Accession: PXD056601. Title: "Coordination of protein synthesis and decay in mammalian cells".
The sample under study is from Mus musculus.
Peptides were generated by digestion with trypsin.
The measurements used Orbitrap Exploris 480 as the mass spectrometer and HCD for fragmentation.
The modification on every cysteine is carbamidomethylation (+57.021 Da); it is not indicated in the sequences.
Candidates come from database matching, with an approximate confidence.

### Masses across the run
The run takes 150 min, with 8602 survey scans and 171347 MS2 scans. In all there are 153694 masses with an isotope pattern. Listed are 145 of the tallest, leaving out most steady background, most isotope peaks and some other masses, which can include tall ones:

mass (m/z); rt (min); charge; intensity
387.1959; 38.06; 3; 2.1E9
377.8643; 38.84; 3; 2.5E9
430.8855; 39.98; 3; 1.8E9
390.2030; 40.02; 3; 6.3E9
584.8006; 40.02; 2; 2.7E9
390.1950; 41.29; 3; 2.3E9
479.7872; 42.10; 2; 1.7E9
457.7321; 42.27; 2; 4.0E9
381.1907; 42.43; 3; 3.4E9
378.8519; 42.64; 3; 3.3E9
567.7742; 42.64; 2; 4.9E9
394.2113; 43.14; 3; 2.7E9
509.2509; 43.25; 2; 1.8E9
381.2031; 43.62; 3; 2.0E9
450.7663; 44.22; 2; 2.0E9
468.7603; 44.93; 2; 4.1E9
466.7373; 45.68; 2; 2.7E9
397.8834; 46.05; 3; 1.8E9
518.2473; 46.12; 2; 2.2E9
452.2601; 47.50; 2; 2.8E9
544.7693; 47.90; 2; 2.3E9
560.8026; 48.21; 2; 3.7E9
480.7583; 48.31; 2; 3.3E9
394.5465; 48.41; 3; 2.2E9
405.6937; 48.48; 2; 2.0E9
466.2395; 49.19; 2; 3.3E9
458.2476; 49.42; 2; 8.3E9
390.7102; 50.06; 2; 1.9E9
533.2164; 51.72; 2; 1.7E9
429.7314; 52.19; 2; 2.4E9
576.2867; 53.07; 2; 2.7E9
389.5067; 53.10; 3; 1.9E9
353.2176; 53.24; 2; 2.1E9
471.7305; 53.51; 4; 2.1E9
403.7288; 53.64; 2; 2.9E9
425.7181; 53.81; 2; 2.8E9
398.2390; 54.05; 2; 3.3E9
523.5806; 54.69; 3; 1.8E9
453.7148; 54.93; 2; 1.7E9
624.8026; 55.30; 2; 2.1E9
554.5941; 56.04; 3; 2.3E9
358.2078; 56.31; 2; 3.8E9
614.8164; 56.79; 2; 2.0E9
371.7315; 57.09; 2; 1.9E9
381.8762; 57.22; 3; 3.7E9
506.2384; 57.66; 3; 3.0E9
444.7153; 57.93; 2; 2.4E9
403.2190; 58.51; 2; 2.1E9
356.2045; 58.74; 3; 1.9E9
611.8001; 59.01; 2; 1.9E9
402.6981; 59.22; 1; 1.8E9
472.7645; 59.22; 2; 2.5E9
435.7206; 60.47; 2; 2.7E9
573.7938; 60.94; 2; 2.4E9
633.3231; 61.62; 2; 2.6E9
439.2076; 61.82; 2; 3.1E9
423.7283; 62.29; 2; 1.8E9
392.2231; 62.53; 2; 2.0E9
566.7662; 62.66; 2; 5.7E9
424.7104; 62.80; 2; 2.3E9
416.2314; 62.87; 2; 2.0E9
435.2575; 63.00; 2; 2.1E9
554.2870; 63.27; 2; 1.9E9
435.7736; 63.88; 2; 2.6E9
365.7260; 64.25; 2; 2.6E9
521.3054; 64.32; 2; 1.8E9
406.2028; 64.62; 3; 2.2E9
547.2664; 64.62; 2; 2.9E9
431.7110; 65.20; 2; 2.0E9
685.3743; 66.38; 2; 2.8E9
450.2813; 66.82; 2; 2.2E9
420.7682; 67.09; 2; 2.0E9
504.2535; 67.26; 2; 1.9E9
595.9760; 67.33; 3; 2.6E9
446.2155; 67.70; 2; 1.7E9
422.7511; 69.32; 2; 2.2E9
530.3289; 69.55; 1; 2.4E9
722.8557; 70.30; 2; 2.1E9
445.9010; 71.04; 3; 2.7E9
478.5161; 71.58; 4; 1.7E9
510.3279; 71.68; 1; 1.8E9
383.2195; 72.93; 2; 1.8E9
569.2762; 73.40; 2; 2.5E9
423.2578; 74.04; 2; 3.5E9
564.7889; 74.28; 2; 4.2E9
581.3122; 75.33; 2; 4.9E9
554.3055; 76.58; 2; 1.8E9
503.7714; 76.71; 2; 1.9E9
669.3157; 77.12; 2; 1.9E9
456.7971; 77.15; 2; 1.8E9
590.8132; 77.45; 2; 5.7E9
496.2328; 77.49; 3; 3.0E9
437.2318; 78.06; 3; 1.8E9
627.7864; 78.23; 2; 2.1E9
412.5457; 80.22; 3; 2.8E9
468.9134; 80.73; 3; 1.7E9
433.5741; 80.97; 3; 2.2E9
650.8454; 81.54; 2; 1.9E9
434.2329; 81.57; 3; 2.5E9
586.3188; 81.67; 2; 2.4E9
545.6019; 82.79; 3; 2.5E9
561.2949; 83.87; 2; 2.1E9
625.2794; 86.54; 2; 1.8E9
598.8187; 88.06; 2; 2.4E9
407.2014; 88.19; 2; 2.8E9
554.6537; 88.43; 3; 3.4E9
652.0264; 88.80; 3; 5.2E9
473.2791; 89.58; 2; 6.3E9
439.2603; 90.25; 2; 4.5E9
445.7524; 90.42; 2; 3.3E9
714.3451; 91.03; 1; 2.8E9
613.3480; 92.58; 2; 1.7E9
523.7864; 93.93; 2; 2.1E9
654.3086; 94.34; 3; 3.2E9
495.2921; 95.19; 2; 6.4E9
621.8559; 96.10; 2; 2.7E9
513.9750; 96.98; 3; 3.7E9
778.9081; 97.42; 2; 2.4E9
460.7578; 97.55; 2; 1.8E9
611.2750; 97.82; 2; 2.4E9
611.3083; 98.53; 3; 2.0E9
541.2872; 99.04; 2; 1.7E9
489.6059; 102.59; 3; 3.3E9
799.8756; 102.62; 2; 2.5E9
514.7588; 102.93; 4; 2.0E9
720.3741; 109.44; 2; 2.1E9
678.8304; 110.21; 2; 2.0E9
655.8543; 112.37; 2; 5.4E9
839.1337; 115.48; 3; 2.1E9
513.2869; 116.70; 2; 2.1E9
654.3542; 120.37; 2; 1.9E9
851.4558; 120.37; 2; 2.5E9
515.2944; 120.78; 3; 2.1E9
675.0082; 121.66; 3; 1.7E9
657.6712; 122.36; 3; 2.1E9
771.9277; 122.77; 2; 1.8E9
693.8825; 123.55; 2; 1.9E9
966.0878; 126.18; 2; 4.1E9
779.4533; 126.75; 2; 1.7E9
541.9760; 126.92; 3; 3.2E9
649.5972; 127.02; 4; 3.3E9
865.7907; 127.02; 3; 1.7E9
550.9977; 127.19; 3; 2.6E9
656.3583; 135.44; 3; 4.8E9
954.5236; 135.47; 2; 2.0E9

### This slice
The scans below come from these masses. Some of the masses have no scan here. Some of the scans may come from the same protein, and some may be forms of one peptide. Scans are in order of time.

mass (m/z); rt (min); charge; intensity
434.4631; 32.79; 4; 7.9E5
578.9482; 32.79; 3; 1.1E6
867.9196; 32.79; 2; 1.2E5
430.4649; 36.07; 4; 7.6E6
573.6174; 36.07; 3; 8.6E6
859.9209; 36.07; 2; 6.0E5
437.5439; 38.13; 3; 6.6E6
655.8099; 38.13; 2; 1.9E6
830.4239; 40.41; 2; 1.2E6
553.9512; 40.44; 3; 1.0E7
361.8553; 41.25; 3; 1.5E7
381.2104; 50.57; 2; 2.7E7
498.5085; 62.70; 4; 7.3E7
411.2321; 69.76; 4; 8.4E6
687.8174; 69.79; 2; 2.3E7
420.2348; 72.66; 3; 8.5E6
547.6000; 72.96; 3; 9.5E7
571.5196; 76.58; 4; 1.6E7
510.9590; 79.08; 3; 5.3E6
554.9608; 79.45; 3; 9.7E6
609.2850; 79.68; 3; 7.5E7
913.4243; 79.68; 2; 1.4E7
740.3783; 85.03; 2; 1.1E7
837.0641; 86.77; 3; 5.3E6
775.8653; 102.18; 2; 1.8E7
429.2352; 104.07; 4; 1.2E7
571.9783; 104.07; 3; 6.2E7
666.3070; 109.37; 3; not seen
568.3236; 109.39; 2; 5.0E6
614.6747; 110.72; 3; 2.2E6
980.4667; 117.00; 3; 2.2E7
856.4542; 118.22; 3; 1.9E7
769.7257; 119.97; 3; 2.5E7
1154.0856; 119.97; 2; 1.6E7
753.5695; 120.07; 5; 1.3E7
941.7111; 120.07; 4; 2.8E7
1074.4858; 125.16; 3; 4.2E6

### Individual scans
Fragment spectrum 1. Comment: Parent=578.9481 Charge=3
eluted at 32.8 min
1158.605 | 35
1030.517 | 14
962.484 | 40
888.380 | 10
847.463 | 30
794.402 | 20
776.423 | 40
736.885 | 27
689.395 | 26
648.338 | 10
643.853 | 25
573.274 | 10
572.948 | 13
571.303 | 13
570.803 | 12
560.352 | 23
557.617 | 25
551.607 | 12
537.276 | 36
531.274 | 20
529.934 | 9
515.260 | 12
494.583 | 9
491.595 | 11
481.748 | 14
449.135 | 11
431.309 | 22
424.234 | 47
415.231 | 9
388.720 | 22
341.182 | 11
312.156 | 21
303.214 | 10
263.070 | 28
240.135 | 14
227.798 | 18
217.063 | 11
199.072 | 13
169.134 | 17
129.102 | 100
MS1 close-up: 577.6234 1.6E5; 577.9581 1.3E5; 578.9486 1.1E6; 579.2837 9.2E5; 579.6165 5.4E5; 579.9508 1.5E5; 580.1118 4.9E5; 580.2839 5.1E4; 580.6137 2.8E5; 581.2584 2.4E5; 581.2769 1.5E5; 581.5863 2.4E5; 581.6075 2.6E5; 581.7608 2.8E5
Marked peaks:
303.214 y2
431.309 y3
560.352 y4
689.395 y5
776.423 y6
388.720 y6^2+
847.463 y7
424.234 y7^2+
962.484 y8
481.748 y8^2+
531.274 y9^2+
1158.605 y10
643.853 y11^2+
736.885 y13^2+
491.595 y13^3+
794.402 y14^2+
529.934 y14^3+
263.070 b2
449.135 b4
888.380 b8
129.102 y1-18
415.231 y7-18^2+
570.803 y10-18^2+
571.303 y10-17^2+
199.072 b2-64
557.617 precursor-64^3+
572.948 precursor-18^3+
573.274 precursor-17^3+
312.156 internal PVD
Sequences that fit:
* M[Oxidation]DGEKPVDASEEKRK 99%
Protein: Threonine--tRNA ligase 1, cytoplasmic (Tars1, Q9D0R2)

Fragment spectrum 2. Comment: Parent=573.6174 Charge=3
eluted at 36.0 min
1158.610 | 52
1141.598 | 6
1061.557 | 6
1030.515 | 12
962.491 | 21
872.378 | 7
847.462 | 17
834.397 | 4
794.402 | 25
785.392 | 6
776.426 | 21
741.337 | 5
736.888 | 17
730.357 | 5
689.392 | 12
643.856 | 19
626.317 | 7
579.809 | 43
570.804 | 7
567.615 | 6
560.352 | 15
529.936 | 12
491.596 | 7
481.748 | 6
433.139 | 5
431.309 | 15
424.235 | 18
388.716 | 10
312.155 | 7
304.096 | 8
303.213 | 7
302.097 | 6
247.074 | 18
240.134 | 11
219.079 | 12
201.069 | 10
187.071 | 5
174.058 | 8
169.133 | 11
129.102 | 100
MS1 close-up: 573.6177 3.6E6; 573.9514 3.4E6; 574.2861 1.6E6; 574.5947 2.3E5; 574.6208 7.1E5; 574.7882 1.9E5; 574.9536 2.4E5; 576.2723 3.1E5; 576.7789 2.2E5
Compared with scan 1, this peptide measures about 15.99 Da lighter. Recurring here: that scan's y8, y8^2+, y10, y11^2+, y13^2+, y13^3+, y14^2+ and y14^3+. Shifted by that mass: that scan's b2 to 247.074, b4 to 433.139, b8 to 872.378.
Marked peaks:
303.213 y2
431.309 y3
560.352 y4
689.392 y5
776.426 y6
388.716 y6^2+
847.462 y7
424.235 y7^2+
962.491 y8
481.748 y8^2+
1061.557 y9
1158.610 y10
579.809 y10^2+
643.856 y11^2+
736.888 y13^2+
491.596 y13^3+
794.402 y14^2+
529.936 y14^3+
247.074 b2
304.096 b3
433.139 b4
872.378 b8
129.102 y1-18
570.804 y10-18^2+
785.392 y14-18^2+
219.079 a2
567.615 precursor-18^3+
187.071 internal GE
302.097 internal DGE
312.155 internal PVD
Sequences that fit:
* MDGEKPVDASEEKRK 99%
Protein: Threonine--tRNA ligase 1, cytoplasmic (Tars1, Q9D0R2)

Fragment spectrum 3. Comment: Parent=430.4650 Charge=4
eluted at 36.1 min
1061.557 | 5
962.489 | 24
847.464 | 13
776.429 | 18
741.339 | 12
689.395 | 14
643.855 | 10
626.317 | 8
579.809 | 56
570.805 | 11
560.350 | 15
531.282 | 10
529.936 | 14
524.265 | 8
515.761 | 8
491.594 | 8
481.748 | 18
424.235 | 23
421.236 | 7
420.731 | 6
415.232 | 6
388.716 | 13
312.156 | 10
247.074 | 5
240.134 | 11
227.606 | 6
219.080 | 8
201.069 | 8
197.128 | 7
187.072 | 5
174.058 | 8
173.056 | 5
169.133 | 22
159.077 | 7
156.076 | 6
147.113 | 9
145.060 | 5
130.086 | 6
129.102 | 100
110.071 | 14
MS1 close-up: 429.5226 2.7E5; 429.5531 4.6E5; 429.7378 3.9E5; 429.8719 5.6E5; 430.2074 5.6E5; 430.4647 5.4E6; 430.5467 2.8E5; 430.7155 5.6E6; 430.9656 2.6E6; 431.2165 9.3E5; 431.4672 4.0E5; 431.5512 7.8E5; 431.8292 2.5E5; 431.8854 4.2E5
Same neutral mass as scan 2, at another charge and at about the same time. Recurring here: that scan's y7^2+, y8, y8^2+, y9, y10^2+, y11^2+, y13^3+ and y14^3+.
Marked peaks:
147.113 y1
560.350 y4
689.395 y5
776.429 y6
388.716 y6^2+
847.464 y7
424.235 y7^2+
962.489 y8
481.748 y8^2+
1061.557 y9
531.282 y9^2+
579.809 y10^2+
643.855 y11^2+
491.594 y13^3+
529.936 y14^3+
247.074 b2
129.102 y1-18
130.086 y1-17
415.232 y7-18^2+
570.805 y10-18^2+
219.080 a2
145.060 internal DG-28
159.077 internal AS
169.133 internal PV-28
173.056 internal DG
187.072 internal GE
197.128 internal PV
312.156 internal PVD
Sequences that fit:
* MDGEKPVDASEEKRK 99%
Protein: Threonine--tRNA ligase 1, cytoplasmic (Tars1, Q9D0R2)

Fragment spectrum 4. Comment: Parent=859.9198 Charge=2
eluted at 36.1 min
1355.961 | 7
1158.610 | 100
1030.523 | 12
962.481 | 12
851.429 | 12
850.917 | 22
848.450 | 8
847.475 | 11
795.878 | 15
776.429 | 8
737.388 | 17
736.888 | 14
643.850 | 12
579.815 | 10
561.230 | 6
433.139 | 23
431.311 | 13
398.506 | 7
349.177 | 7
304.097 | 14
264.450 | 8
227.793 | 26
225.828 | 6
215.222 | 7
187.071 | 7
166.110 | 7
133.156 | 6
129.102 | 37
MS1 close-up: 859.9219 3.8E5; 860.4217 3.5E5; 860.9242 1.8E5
The same neutral mass as scan 2, in a different charge state and at about the same time. Shared peaks include that scan's y3, y6, y7, y8, y10, y10^2+, y11^2+ and y13^2+.
Marked peaks:
431.311 y3
776.429 y6
847.475 y7
962.481 y8
1158.610 y10
579.815 y10^2+
643.850 y11^2+
736.888 y13^2+
304.097 b3
433.139 b4
561.230 b5
129.102 y1-18
850.917 precursor-18^2+
187.071 internal GE
737.388 y13^2+ isotope
Sequences that fit:
* MDGEKPVDASEEKRK 99%
Protein: Threonine--tRNA ligase 1, cytoplasmic (Tars1, Q9D0R2)

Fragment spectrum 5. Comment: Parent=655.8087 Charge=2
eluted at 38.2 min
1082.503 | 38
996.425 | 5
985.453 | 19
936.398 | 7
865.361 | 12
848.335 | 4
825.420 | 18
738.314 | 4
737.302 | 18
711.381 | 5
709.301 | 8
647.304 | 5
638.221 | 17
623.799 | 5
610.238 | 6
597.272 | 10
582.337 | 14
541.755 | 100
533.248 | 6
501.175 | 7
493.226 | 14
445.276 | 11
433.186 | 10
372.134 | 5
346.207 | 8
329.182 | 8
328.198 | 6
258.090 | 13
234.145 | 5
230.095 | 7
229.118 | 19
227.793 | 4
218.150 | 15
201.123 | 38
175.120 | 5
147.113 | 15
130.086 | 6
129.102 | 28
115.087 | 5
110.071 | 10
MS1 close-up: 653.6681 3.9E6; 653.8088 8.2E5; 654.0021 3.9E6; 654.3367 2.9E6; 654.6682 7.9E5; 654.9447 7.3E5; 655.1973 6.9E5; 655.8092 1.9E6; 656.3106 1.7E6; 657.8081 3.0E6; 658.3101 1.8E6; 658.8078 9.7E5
Marked peaks:
147.113 y1
218.150 y2
346.207 y3
445.276 y4
582.337 y5
711.381 y6
825.420 y7
985.453 y8
493.226 y8^2+
1082.503 y9
541.755 y9^2+
229.118 b2
129.102 y1-18
130.086 y1-17
328.198 y3-18
329.182 y3-17
533.248 y9-17^2+
597.272 y10-18^2+
848.335 b7-18
201.123 a2
647.304 precursor-17^2+
230.095 internal PC-28
258.090 internal PC
372.134 internal PCN
501.175 internal EPCN
737.302 internal PCNEHV
110.071 immonium H
Sequences that fit:
* VEPCNEHVQAK 99%
Protein: Hydroxyacylglutathione hydrolase-like protein (Haghl, Q9DB32)

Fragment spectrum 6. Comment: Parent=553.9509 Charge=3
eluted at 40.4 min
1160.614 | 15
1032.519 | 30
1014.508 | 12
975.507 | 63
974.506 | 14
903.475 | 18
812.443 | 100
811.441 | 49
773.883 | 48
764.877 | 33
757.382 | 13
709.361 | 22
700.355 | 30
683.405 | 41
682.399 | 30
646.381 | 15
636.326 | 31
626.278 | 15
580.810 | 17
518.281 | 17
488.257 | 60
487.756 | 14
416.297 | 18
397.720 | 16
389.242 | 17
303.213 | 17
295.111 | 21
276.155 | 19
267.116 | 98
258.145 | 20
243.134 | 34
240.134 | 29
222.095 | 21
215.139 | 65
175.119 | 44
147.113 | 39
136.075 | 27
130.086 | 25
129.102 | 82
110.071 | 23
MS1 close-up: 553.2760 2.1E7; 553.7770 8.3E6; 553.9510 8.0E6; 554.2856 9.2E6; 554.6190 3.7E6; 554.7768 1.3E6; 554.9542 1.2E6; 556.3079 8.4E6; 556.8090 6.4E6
Marked peaks:
147.113 y1
276.155 y2
389.242 y3
518.281 y4
646.381 y5
903.475 y7
1032.519 y8
1160.614 y9
580.810 y9^2+
709.361 y11^2+
773.883 y12^2+
243.134 b2
129.102 y1-18
130.086 y1-17
258.145 y2-18
1014.508 y8-18
636.326 y10-17^2+
700.355 y11-18^2+
764.877 y12-18^2+
215.139 a2
Sequences that fit:
* IEEQKEEQKELEK 99%
Protein: Cell division cycle and apoptosis regulator protein 1 (Ccar1, Q8CH18)
Probable co-eluting peptide: MYEEHLKR, charge 2, m/z 553.28; its peaks: y1 175.119, b2 295.111, y2 303.213, y3 416.297, y5 682.399, y6 811.441, y7 974.506

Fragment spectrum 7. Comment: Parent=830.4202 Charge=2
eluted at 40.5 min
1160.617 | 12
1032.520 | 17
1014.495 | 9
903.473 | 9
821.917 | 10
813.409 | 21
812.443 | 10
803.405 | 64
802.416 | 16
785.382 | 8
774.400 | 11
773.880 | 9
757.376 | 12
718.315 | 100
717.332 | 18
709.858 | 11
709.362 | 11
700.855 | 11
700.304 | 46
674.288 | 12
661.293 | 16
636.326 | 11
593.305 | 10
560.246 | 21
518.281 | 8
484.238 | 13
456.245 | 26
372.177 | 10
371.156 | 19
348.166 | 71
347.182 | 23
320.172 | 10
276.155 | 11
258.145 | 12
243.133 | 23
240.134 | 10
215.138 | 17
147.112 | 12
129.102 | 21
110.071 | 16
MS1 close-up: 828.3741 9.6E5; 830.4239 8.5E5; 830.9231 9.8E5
The same neutral mass as scan 6, at another charge and at about the same time. Shared peaks include that scan's y1, y2, y4, y7, y8, y9, y11^2+ and y12^2+.
Marked peaks:
147.112 y1
276.155 y2
518.281 y4
903.473 y7
1032.520 y8
1160.617 y9
709.362 y11^2+
773.880 y12^2+
243.133 b2
372.177 b3
757.376 b6
129.102 y1-18
258.145 y2-18
1014.495 y8-18
636.326 y10-17^2+
700.855 y11-17^2+
215.138 a2
821.917 precursor-17^2+
709.858 y11^2+ isotope
Sequences that fit:
* IEEQKEEQKELEK 99%
Protein: Cell division cycle and apoptosis regulator protein 1 (Ccar1, Q8CH18)

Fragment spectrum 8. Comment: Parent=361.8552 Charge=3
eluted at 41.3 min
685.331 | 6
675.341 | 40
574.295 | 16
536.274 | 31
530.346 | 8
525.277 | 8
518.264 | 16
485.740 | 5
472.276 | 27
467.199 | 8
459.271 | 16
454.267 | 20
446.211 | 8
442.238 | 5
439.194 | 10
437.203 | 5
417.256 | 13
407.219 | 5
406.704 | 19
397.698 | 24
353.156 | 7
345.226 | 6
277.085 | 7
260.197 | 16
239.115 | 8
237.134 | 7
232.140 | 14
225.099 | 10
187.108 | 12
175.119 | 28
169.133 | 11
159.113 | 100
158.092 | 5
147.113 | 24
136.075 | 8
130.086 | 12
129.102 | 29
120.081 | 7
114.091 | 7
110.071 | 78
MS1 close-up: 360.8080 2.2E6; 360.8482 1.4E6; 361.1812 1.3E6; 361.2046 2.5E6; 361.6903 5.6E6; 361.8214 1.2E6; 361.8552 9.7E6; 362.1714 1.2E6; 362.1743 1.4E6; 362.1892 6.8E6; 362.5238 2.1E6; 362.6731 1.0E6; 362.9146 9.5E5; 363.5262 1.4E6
Marked peaks:
175.119 y1
232.140 y2
345.226 y3
459.271 y4
574.295 y5
675.341 y6
406.704 y7^2+
485.740 y9^2+
158.092 y1-17
442.238 y4-17
397.698 y7-18^2+
110.071 immonium H
Sequences that fit:
* LGTHTDNIGR 99%
Protein: E3 ubiquitin-protein ligase TRIM65 (Trim65, Q8BFW4)

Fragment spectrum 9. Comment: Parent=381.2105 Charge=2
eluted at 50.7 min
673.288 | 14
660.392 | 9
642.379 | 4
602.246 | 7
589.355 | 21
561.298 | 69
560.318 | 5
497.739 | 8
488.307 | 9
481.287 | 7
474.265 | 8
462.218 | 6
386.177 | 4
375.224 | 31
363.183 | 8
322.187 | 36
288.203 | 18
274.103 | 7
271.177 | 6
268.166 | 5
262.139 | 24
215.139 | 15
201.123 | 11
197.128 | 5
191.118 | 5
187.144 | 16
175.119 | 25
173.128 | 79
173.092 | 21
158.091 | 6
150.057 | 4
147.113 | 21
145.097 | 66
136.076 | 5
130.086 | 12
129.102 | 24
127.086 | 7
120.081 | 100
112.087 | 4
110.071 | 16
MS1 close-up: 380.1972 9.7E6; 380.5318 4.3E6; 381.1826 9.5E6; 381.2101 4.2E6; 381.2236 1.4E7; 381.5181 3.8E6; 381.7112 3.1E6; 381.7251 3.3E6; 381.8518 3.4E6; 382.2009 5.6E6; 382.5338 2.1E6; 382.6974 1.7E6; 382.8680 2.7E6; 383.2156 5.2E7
Marked peaks:
175.119 y1
288.203 y2
474.265 y4
561.298 y5
201.123 b2
158.091 y1-17
271.177 y2-17
173.128 a2
274.103 internal SGE
112.087 immonium R-17
Sequences that fit:
* SLSGELR 60%
Protein: Cell division cycle and apoptosis regulator protein 1 (Ccar1, Q8CH18), if the peptide is right

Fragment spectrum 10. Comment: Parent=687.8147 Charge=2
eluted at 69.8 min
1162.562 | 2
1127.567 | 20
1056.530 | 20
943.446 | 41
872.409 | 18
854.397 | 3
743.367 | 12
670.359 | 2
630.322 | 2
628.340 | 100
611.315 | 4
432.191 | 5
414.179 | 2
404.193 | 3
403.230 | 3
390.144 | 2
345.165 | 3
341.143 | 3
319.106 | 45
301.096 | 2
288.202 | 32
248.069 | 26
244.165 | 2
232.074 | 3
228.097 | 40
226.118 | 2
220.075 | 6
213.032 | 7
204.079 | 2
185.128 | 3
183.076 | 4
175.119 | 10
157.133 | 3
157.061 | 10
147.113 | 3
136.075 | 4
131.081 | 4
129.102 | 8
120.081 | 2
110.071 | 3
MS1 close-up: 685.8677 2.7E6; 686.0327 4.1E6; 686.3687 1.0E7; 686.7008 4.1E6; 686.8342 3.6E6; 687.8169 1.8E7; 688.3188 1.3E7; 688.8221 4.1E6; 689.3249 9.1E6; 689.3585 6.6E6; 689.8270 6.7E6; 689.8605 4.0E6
Marked peaks:
175.119 y1
288.202 y2
403.230 y3
628.340 y5
743.367 y6
872.409 y7
943.446 y8
1056.530 y9
1127.567 y10
248.069 b2
319.106 b3
432.191 b4
611.315 y5-17
854.397 y7-18
301.096 b3-18
414.179 b4-18
220.075 a2
404.193 a4
157.133 internal AL-28
185.128 internal AL
204.079 internal CA-28
226.118 internal PQ
232.074 internal CA
341.143 internal DPQ
Sequences that fit:
* SCALAEDPQDLR 90%
Protein: Cell division cycle and apoptosis regulator protein 1 (Ccar1, Q8CH18)

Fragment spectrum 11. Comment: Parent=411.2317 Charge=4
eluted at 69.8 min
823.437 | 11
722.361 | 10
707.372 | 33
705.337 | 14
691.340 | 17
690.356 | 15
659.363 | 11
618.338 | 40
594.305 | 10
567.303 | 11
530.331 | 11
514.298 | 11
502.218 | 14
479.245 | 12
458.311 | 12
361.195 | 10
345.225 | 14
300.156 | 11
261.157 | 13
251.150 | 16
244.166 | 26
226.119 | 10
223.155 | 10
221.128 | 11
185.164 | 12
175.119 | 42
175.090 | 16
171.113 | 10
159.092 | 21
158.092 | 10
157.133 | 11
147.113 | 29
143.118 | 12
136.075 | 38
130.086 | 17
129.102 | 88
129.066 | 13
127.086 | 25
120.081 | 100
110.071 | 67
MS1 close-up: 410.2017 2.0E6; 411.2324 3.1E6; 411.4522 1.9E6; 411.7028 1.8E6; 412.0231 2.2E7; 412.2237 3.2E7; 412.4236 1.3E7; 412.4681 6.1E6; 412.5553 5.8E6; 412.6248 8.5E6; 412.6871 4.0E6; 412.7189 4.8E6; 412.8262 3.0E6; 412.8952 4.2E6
Marked peaks:
175.119 y1
823.437 y7
158.092 y1-17
567.303 y10-17^2+
185.164 a2
110.071 immonium H
Sequences that fit:
* IVAHAVEVPDVHTVR 60%
Protein: Sororin (Cdca5, Q9CPY3), if the peptide is right

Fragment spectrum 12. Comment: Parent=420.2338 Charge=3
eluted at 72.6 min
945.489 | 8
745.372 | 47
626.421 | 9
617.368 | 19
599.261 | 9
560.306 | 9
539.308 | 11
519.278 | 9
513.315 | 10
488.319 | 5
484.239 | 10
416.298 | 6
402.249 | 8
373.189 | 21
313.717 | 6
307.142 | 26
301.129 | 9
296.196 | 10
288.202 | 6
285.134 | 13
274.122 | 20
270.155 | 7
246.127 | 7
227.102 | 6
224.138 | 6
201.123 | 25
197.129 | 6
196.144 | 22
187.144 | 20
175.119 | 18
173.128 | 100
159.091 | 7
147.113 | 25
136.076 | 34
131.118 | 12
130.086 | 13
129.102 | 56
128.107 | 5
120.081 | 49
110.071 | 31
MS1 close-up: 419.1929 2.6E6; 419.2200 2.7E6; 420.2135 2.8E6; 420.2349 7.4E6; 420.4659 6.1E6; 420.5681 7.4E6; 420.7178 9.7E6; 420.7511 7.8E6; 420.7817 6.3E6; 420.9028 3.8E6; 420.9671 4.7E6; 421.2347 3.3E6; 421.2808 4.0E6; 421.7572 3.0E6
Marked peaks:
147.113 y1
519.278 y4
745.372 y6
373.189 y6^2+
945.489 y8
201.123 b2
129.102 y1-18
130.086 y1-17
296.196 b3-18
173.128 a2
484.239 internal PEKE
Sequences that fit:
* SLLSLPEKEDK 99%
Protein: Cell division cycle and apoptosis regulator protein 1 (Ccar1, Q8CH18)

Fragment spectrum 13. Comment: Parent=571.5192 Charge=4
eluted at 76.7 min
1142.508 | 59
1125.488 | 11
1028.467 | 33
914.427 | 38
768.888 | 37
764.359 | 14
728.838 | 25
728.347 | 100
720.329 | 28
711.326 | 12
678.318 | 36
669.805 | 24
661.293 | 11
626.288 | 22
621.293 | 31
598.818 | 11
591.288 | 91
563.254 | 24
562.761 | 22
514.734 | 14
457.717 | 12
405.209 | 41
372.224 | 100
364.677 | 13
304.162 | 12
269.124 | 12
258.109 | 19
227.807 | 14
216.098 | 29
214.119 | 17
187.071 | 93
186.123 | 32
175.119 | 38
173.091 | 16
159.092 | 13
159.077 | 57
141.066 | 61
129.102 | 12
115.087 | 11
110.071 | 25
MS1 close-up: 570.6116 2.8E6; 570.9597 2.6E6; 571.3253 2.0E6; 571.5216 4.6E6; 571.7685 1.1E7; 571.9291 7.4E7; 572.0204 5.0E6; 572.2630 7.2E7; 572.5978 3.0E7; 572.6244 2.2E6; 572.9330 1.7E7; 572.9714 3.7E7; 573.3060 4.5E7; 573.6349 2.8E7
Marked peaks:
175.119 y1
598.818 y10^2+
768.888 y13^2+
591.288 y5-17
669.805 b12-18^2+
110.071 immonium H
Sequences that fit:
* SCALAEDPQDLRDGFQHPAR 60%
Protein: Cell division cycle and apoptosis regulator protein 1 (Ccar1, Q8CH18), if the peptide is right
Probable co-eluting peptide: ADATNVNNWHWTER, charge 3, m/z 571.93; its peaks: b2 187.071, b3 258.109, y2 304.162, y3 405.209, y5 728.347, y6 914.427, y7 1028.467, y8 1142.508

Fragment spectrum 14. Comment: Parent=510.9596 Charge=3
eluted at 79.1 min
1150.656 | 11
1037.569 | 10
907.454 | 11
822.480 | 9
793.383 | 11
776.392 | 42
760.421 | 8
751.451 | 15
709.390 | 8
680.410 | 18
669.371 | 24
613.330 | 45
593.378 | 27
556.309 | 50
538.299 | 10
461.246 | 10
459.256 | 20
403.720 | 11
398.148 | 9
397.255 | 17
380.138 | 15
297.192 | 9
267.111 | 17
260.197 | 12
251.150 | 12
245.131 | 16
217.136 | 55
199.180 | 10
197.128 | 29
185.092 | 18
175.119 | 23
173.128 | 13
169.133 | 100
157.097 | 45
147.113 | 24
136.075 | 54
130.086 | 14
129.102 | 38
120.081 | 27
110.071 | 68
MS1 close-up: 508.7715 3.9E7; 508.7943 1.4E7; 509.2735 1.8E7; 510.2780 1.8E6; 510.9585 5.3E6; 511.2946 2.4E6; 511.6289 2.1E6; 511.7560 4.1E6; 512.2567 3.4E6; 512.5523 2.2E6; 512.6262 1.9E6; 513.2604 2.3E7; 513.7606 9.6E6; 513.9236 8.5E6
Marked peaks:
147.113 y1
260.197 y2
397.255 y3
593.378 y5
297.192 y5^2+
680.410 y6
751.451 y7
822.480 y8
1037.569 y11
1150.656 y12
185.092 b2
709.390 b8
129.102 y1-18
130.086 y1-17
157.097 a2
110.071 immonium H
Sequences that fit:
* SPPVLGSAAASPVHLK 99%
Protein: B-cell CLL/lymphoma 9 protein (Bcl9, Q9D219)

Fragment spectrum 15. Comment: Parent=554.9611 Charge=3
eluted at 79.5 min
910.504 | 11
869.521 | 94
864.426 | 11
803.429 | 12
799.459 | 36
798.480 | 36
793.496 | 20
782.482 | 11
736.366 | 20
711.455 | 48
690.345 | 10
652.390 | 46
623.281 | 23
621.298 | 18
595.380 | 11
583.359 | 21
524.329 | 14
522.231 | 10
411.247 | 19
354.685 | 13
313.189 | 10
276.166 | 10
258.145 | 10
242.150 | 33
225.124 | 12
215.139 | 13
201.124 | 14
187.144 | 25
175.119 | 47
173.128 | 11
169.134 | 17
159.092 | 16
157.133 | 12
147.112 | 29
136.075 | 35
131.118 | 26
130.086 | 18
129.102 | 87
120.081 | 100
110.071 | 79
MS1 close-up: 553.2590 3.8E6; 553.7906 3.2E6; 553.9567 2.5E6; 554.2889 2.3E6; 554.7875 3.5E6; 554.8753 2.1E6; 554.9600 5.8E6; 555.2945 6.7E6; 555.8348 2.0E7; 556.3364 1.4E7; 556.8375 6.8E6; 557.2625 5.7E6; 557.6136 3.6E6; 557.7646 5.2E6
Marked peaks:
175.119 y1
411.247 y3
524.329 y4
652.390 y6
799.459 y7
623.281 b6
736.366 b7
864.426 b8
910.504 y8-17
225.124 b2-18
215.139 a2
242.150 internal GAI
110.071 immonium H
120.081 immonium F
Sequences that fit:
* LEHGEGLQFGAIHVR 99%
Protein: Hydroxyacylglutathione hydrolase-like protein (Haghl, Q9DB32)

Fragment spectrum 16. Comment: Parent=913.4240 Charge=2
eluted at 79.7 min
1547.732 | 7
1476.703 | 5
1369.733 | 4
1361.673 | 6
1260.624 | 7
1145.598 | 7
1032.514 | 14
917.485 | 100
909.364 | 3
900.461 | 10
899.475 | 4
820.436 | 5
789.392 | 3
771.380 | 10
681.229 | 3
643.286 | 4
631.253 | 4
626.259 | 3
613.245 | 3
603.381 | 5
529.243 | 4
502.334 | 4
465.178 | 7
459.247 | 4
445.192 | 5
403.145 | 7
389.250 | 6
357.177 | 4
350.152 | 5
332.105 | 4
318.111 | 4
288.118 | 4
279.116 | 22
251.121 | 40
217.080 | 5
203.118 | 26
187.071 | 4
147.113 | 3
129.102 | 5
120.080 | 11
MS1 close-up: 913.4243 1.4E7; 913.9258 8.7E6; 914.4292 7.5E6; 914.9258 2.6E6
Marked peaks:
147.113 y1
389.250 y3
502.334 y4
603.381 y5
820.436 y7
917.485 y8
459.247 y8^2+
1032.514 y9
1145.598 y10
1260.624 y11
1361.673 y12
1476.703 y13
1547.732 y14
279.116 b2
350.152 b3
465.178 b4
909.364 b8
129.102 y1-18
899.475 y8-18
900.461 y8-17
251.121 a2
187.071 internal AD
217.080 internal DT
288.118 internal ADT
318.111 internal MAD
332.105 internal DTD
403.145 internal ADTD
445.192 internal DTDL
529.243 internal PGCTL
643.286 internal PGCTLN
120.080 immonium F
Sequences that fit:
* FMADTDLDPGCTLNKK 99%
Protein: Threonine--tRNA ligase 1, cytoplasmic (Tars1, Q9D0R2)

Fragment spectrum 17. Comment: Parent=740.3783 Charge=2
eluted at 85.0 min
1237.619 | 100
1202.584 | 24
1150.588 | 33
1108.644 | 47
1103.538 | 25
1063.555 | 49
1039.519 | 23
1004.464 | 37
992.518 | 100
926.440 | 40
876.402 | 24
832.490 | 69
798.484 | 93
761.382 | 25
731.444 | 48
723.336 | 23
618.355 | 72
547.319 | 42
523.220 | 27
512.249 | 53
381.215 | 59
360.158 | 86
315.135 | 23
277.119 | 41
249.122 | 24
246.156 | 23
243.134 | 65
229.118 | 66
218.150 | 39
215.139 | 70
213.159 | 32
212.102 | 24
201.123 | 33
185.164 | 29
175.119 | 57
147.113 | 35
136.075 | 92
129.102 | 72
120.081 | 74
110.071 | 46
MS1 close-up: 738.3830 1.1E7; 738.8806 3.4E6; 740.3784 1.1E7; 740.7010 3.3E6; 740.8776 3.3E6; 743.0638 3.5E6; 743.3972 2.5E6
Marked peaks:
175.119 y1
547.319 y5
618.355 y6
731.444 y7
832.490 y8
992.518 y9
1063.555 y10
1150.588 y11
1237.619 y12
243.134 b2
215.139 a2
Sequences that fit:
* IESSACTLASVVSR 99%
Protein: E3 ubiquitin-protein ligase TRIM65 (Trim65, Q8BFW4)

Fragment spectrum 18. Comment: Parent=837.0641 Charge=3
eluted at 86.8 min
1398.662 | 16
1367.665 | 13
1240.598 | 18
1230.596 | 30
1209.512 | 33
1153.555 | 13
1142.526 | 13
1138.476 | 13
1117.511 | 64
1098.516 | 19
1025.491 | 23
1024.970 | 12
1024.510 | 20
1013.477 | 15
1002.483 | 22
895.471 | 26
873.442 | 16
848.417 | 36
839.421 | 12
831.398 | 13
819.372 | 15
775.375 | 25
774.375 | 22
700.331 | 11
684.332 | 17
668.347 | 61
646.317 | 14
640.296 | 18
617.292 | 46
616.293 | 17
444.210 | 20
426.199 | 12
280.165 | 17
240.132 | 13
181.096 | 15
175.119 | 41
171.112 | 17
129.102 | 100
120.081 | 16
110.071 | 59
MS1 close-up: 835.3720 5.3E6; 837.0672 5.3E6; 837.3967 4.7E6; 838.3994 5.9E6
Marked peaks:
175.119 y1
646.317 y5
774.375 y6
873.442 y7
1002.483 y8
1117.511 y9
1230.596 y10
1367.665 y11
684.332 y11^2+
444.210 b4
700.331 b6
1142.526 b10
640.296 b11^2+
1024.970 y17-17^2+
1153.555 y19-17^2+
426.199 b4-18
831.398 precursor-17^3+
110.071 immonium H
Sequences that fit:
* GEKEQQEAIEHIDEVQNEIDR 99%
Protein: Protein SET (Set, Q9EQU5)

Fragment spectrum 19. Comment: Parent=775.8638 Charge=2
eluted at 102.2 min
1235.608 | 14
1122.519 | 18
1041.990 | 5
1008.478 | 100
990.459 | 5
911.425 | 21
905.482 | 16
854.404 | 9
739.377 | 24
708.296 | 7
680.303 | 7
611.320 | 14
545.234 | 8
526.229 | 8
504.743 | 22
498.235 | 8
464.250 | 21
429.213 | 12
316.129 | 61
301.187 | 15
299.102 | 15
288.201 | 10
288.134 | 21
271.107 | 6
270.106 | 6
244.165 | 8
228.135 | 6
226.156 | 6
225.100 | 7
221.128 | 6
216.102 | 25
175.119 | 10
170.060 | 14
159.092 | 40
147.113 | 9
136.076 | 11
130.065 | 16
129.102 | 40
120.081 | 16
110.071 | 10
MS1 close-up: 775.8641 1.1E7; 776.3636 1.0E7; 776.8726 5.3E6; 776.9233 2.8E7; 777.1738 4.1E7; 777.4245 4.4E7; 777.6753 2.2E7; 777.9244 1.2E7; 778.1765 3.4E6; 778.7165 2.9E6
Marked peaks:
147.113 y1
244.165 y2
301.187 y3
464.250 y4
611.320 y5
739.377 y7
854.404 y8
911.425 y9
1008.478 y10
504.743 y10^2+
1122.519 y11
1235.608 y12
316.129 b2
429.213 b3
129.102 y1-18
226.156 y2-18
990.459 y10-18
526.229 b4-17
680.303 b6-17
288.134 a2
228.135 internal LN
270.106 internal PGD
545.234 internal PGDGAF
120.081 immonium F
136.076 immonium Y
159.092 immonium W
Sequences that fit:
* WELNPGDGAFYGPK 99%
Protein: Threonine--tRNA ligase 1, cytoplasmic (Tars1, Q9D0R2)

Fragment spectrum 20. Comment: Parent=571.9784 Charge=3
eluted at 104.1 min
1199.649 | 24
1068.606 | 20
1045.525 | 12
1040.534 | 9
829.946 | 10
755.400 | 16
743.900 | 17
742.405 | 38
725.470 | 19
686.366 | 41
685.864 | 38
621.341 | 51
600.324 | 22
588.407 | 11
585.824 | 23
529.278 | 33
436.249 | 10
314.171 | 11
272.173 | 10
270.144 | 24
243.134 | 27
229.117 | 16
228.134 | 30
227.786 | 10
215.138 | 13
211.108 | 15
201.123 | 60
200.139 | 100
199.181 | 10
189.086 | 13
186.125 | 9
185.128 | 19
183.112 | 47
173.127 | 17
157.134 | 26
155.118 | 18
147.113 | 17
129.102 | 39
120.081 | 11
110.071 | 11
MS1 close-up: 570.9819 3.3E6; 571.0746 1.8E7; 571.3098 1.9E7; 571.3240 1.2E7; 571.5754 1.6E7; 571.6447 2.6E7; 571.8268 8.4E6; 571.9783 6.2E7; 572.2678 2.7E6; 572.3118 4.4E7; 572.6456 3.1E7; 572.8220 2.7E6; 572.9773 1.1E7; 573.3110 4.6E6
Marked peaks:
147.113 y1
588.407 y5
725.470 y6
1068.606 y9
1199.649 y10
600.324 y10^2+
743.900 y13^2+
228.134 b2
129.102 y1-18
211.108 b2-17
200.139 a2
110.071 immonium H
Sequences that fit:
* NLSTVMDDIHTVLKK 90%
Protein: Cell division cycle and apoptosis regulator protein 1 (Ccar1, Q8CH18)

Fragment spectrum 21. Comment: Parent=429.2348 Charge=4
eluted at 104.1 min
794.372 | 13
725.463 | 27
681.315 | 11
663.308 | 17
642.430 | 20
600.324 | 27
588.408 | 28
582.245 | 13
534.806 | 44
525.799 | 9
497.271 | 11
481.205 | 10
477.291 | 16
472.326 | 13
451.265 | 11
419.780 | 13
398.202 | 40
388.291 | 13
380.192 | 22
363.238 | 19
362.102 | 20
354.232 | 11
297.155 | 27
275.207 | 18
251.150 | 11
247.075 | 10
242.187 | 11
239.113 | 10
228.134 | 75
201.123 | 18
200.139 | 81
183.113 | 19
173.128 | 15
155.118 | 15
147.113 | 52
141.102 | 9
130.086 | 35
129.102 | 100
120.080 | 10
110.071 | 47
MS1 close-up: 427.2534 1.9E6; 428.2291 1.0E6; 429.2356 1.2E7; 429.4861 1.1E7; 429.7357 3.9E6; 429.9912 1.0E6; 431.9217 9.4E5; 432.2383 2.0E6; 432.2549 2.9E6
The same neutral mass as scan 20, in a different charge state and at about the same time. Shared peaks include scan 20's b2, y1, y5, y6 and y10^2+.
Marked peaks:
147.113 y1
275.207 y2
388.291 y3
588.408 y5
725.463 y6
363.238 y6^2+
419.780 y7^2+
477.291 y8^2+
534.806 y9^2+
600.324 y10^2+
228.134 b2
129.102 y1-18
130.086 y1-17
354.232 y6-18^2+
525.799 y9-18^2+
297.155 b3-18
398.202 b4-18
497.271 b5-18
200.139 a2
173.128 internal LS-28
183.113 internal LS-18
201.123 internal LS
239.113 internal HT
242.187 internal LK
247.075 internal MD
251.150 internal IH
362.102 internal MDD
451.265 internal IHTV
481.205 internal DDIH
110.071 immonium H
Sequences that fit:
* NLSTVMDDIHTVLKK 99%
Protein: Cell division cycle and apoptosis regulator protein 1 (Ccar1, Q8CH18)

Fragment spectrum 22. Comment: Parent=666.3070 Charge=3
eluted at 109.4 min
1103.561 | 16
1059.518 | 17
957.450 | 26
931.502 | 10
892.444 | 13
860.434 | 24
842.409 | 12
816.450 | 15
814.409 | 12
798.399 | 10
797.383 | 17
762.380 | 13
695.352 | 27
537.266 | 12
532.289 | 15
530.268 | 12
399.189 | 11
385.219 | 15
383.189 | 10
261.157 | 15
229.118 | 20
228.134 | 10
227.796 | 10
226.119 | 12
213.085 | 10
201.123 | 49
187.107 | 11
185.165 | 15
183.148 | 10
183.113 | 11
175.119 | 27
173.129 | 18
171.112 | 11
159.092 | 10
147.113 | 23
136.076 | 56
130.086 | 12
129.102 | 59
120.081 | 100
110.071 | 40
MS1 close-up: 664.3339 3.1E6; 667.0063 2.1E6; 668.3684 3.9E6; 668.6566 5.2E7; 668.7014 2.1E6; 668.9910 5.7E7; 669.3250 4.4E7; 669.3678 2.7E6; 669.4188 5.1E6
Marked peaks:
147.113 y1
261.157 y2
537.266 y4
797.383 y6
385.219 b3
532.289 b4
695.352 b5
957.450 b7
129.102 y1-18
130.086 y1-17
201.123 internal ID-28
229.118 internal ID
120.081 immonium F
136.076 immonium Y
Sequences that fit:
* RIDFYFDENPYFENK 99%
Protein: Protein SET (Set, Q9EQU5)

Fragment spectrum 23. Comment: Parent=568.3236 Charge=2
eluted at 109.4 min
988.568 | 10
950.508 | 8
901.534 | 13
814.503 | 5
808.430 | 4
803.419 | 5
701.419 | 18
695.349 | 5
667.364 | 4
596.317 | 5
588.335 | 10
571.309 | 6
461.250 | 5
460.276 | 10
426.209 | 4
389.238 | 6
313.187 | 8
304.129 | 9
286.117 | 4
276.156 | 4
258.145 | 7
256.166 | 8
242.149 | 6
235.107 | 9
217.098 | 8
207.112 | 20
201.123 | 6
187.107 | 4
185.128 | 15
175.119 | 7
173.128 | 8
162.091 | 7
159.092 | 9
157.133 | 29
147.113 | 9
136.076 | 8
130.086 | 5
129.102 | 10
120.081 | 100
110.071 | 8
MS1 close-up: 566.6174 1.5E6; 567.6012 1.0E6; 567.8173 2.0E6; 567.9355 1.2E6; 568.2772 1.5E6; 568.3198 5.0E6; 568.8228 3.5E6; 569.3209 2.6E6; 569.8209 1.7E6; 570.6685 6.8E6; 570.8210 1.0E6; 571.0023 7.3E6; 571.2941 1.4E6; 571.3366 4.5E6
Marked peaks:
147.113 y1
276.156 y2
389.238 y3
460.276 y4
588.335 y5
701.419 y6
814.503 y7
901.534 y8
988.568 y9
235.107 b2
129.102 y1-18
130.086 y1-17
258.145 y2-18
571.309 y5-17
217.098 b2-18
304.129 b3-18
207.112 a2
173.128 internal SL-28
201.123 internal SL
242.149 internal LQ
313.187 internal LQA
120.081 immonium F
Sequences that fit:
* FSSLLQALEK 99%
Protein: E3 ubiquitin-protein ligase TRIM65 (Trim65, Q8BFW4)
Probable co-eluting peptide: AIAALSFWQK, charge 2, m/z 567.82; its peaks: b2 185.128, b3 256.166, y3 461.250, y5 695.349, y6 808.430, y8 950.508

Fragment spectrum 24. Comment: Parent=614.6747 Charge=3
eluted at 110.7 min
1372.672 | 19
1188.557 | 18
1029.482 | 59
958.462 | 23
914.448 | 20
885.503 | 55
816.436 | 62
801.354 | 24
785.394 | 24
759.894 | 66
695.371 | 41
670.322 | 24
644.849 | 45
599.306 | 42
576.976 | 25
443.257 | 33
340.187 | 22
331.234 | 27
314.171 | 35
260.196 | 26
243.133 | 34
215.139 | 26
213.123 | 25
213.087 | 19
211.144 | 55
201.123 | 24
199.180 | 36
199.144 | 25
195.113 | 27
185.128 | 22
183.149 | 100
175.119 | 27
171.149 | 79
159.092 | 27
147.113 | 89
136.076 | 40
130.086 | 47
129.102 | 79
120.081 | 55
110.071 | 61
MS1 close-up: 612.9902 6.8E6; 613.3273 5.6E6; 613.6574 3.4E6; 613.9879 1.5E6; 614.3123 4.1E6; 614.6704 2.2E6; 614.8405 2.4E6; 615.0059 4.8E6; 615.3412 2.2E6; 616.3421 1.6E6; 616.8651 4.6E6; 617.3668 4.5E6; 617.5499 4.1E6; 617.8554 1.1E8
Marked peaks:
147.113 y1
260.196 y2
331.234 y3
644.849 y11^2+
695.371 y12^2+
759.894 y13^2+
816.436 y14^2+
576.976 y15^3+
211.144 b2
129.102 y1-18
130.086 y1-17
183.149 a2
340.187 internal PLE
120.081 immonium F
Sequences that fit:
* LPLETPAFREELDALK 90%
Protein: Trafficking protein particle complex subunit 6A (Trappc6a, Q78XR0)

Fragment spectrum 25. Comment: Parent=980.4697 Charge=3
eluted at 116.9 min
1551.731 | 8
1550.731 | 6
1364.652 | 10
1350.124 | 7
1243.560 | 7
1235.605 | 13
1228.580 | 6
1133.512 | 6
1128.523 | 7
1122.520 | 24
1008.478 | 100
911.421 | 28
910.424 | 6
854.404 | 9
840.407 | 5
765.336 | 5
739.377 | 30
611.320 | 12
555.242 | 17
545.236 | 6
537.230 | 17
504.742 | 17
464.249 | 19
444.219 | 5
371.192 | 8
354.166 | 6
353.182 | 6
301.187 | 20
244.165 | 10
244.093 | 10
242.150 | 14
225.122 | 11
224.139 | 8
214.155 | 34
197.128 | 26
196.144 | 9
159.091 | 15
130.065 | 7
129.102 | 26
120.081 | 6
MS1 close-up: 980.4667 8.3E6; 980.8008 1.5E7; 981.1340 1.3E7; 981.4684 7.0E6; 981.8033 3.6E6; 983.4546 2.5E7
Relative to scan 19, this peptide measures about 1388.67 Da heavier. Shared peaks include scan 19's y5, y7, y8, y9, y10, y10^2+, y11 and y12.
Marked peaks:
244.165 y2
301.187 y3
464.249 y4
611.320 y5
739.377 y7
854.404 y8
911.421 y9
1008.478 y10
504.742 y10^2+
1122.520 y11
1235.605 y12
1364.652 y13
1550.731 y14
242.150 b2
371.192 b3
129.102 y1-18
224.139 b2-18
225.122 b2-17
353.182 b3-18
354.166 b3-17
555.242 b5-17
910.424 b8-18
1243.560 b11-18
214.155 a2
244.093 internal EN
545.236 internal PGDGAF
120.081 immonium F
159.091 immonium W
1551.731 y14 isotope
Sequences that fit:
* QLENSLNEFGEKWELNPGDGAFYGPK 99%
Protein: Threonine--tRNA ligase 1, cytoplasmic (Tars1, Q9D0R2)

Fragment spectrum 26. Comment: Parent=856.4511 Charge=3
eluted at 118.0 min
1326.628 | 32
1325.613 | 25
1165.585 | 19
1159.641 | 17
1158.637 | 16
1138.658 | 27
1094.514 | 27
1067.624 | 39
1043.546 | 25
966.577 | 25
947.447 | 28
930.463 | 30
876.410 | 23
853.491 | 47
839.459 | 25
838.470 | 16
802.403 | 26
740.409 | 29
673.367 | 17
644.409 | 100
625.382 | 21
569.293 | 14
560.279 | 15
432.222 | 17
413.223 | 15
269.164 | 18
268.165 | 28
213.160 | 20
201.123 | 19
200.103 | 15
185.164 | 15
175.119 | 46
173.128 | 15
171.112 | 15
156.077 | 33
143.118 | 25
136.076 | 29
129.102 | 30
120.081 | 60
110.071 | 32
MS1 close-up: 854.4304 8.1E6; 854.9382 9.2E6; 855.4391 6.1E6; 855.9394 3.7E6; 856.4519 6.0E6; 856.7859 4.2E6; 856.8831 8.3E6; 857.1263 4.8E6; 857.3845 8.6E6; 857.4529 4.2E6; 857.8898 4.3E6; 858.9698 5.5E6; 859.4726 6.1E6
Marked peaks:
175.119 y1
432.222 y3
560.279 y4
673.367 y5
802.403 y6
930.463 y7
1043.546 y8
213.160 b2
185.164 a2
Sequences that fit:
* VLVTQQQVAQAETQLQELQEQR 90%
Protein: E3 ubiquitin-protein ligase TRIM65 (Trim65, Q8BFW4)

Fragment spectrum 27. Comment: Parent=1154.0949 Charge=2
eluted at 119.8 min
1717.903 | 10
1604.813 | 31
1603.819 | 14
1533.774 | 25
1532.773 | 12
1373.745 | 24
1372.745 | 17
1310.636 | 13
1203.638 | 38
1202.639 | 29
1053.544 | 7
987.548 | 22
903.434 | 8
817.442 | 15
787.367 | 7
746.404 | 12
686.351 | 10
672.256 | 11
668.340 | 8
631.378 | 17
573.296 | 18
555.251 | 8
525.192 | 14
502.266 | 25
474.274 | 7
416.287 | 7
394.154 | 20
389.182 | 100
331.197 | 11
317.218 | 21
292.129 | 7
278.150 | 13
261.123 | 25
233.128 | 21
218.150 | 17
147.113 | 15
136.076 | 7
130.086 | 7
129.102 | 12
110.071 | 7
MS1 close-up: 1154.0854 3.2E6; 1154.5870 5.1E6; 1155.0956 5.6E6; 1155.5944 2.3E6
Marked peaks:
147.113 y1
218.150 y2
317.218 y3
416.287 y4
631.378 y6
746.404 y7
817.442 y8
987.548 y10
1202.639 y12
1372.745 y14
1532.773 y15
1603.819 y16
129.102 y1-18
130.086 y1-17
686.351 b6-18
389.182 internal PYQ
502.266 internal PYQI
136.076 immonium Y
1203.638 y12 isotope
1373.745 y14 isotope
Sequences that fit:
* TTPYQIACGISQGLADNTVVAK 90%
Protein: Threonine--tRNA ligase 1, cytoplasmic (Tars1, Q9D0R2)

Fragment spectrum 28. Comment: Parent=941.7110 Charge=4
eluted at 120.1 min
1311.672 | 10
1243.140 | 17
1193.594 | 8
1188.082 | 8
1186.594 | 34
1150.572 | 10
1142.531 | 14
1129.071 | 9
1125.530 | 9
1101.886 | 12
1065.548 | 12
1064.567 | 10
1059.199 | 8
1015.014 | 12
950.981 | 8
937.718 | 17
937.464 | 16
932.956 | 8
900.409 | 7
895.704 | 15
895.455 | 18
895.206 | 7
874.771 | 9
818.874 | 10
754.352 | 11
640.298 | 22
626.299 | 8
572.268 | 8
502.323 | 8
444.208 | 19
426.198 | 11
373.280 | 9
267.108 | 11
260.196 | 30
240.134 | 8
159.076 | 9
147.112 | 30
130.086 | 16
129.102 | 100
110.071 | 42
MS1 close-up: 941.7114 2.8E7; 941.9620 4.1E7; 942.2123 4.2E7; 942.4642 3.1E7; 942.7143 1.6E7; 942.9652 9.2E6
Relative to scan 18, the neutral mass is about 1254.64 Da heavier. The peaks in common include scan 18's b4, b10 and b11^2+. Shifted by that mass, divided by the ion's charge: that scan's y11^2+ to 1311.672 (y22^2+ here).
Marked peaks:
147.112 y1
260.196 y2
373.280 y3
502.323 y4
950.981 y16^2+
1015.014 y17^2+
1129.071 y19^2+
1186.594 y20^2+
1243.140 y21^2+
1311.672 y22^2+
874.771 y22^3+
1150.572 y29^3+
444.208 b4
572.268 b5
900.409 b8
1142.531 b10
640.298 b11^2+
754.352 b13^2+
818.874 b14^2+
129.102 y1-18
130.086 y1-17
426.198 b4-18
159.076 a2
937.464 precursor-17^4+
267.108 internal EH
110.071 immonium H
937.718 precursor-17^4+ isotope
Sequences that fit:
* GEKEQQEAIEHIDEVQNEIDRLNEQASEEILK 90%
Protein: Protein SET (Set, Q9EQU5)

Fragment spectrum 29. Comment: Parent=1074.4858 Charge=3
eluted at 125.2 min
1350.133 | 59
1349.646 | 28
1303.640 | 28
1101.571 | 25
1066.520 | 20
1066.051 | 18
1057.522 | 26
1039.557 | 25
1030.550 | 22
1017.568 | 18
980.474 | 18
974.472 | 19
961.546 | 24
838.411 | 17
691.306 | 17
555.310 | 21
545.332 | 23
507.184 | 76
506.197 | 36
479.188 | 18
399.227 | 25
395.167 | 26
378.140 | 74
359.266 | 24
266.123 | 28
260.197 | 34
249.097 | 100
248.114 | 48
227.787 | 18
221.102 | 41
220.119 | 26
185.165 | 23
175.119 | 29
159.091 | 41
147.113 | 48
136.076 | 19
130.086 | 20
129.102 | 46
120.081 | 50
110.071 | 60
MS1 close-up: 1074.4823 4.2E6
Marked peaks:
147.113 y1
260.197 y2
359.266 y3
545.332 y5
1030.550 y10
1101.571 y11
1303.640 y13
266.123 b2
395.167 b3
129.102 y1-18
130.086 y1-17
248.114 b2-18
249.097 b2-17
378.140 b3-17
506.197 b4-18
507.184 b4-17
399.227 internal LGEV
110.071 immonium H
120.081 immonium F
159.091 immonium W
Sequences that fit:
* QHEEPESFFTWFTDHSDAGADELGEVIK 90%
Protein: Protein SET (Set, Q9EQU5)

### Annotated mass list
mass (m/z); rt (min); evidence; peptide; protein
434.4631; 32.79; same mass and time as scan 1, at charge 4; M[Oxidation]DGEKPVDASEEKRK; Tars1
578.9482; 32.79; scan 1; M[Oxidation]DGEKPVDASEEKRK; Tars1
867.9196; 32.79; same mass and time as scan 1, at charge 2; M[Oxidation]DGEKPVDASEEKRK; Tars1
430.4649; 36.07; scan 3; MDGEKPVDASEEKRK; Tars1
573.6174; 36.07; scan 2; MDGEKPVDASEEKRK; Tars1
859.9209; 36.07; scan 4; MDGEKPVDASEEKRK; Tars1
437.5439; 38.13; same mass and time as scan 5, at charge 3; VEPCNEHVQAK; Haghl
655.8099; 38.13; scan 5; VEPCNEHVQAK; Haghl
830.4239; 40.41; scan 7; IEEQKEEQKELEK; Ccar1
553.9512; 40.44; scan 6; IEEQKEEQKELEK; Ccar1
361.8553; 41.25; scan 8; LGTHTDNIGR; Trim65
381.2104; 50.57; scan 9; SLSGELR (uncertain); Ccar1, if the peptide is right
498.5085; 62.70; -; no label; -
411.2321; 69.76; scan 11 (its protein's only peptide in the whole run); IVAHAVEVPDVHTVR (uncertain); Cdca5, if the peptide is right (rests on one peptide)
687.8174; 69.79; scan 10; SCALAEDPQDLR; Ccar1
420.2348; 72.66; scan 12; SLLSLPEKEDK; Ccar1
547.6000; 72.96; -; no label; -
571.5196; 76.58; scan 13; SCALAEDPQDLRDGFQHPAR (uncertain); Ccar1, if the peptide is right
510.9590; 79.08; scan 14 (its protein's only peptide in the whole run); SPPVLGSAAASPVHLK; Bcl9 (rests on one peptide)
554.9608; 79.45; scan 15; LEHGEGLQFGAIHVR; Haghl
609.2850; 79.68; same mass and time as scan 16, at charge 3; FMADTDLDPGCTLNKK; Tars1
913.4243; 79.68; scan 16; FMADTDLDPGCTLNKK; Tars1
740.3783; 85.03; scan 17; IESSACTLASVVSR; Trim65
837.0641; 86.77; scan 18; GEKEQQEAIEHIDEVQNEIDR; Set
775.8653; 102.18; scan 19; WELNPGDGAFYGPK; Tars1
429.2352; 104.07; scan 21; NLSTVMDDIHTVLKK; Ccar1
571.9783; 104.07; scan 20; NLSTVMDDIHTVLKK; Ccar1
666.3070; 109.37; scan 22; RIDFYFDENPYFENK; Set
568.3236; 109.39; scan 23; FSSLLQALEK; Trim65
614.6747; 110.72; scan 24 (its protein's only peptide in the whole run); LPLETPAFREELDALK; Trappc6a (rests on one peptide)
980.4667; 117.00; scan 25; QLENSLNEFGEKWELNPGDGAFYGPK; Tars1
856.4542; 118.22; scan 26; VLVTQQQVAQAETQLQELQEQR; Trim65
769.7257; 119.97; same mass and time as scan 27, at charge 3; TTPYQIACGISQGLADNTVVAK; Tars1
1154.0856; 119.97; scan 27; TTPYQIACGISQGLADNTVVAK; Tars1
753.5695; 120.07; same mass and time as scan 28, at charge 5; GEKEQQEAIEHIDEVQNEIDRLNEQASEEILK; Set
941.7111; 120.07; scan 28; GEKEQQEAIEHIDEVQNEIDRLNEQASEEILK; Set
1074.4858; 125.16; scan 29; QHEEPESFFTWFTDHSDAGADELGEVIK; Set

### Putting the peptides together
- Scans 1, 2, 3, 4, 16, 19, 25 and 27: 5 peptides of Threonine--tRNA ligase 1, cytoplasmic (Tars1, Q9D0R2). These scans cover residues 13-27, 99-120, 517-542 and 645-660 of its 722 residues.
- Scans 5 and 15: 2 peptides of Hydroxyacylglutathione hydrolase-like protein (Haghl, Q9DB32). These scans cover residues 89-103 and 186-196 of its 283 residues.
- Scans 6, 7, 10, 12, 20 and 21: 4 peptides of Cell division cycle and apoptosis regulator protein 1 (Ccar1, Q8CH18). These scans cover residues 461-472, 669-681, 786-796 and 1113-1127 of its 1146 residues. Scans 9 and 13 may belong here too.
- Scans 8, 17, 23 and 26: 4 peptides of E3 ubiquitin-protein ligase TRIM65 (Trim65, Q8BFW4). These scans cover residues 147-168, 171-184, 186-195 and 412-421 of its 522 residues.
- Scans 18, 22, 28 and 29: 4 peptides of Protein SET (Set, Q9EQU5). These scans cover residues 36-67, 135-149 and 194-221 of its 289 residues.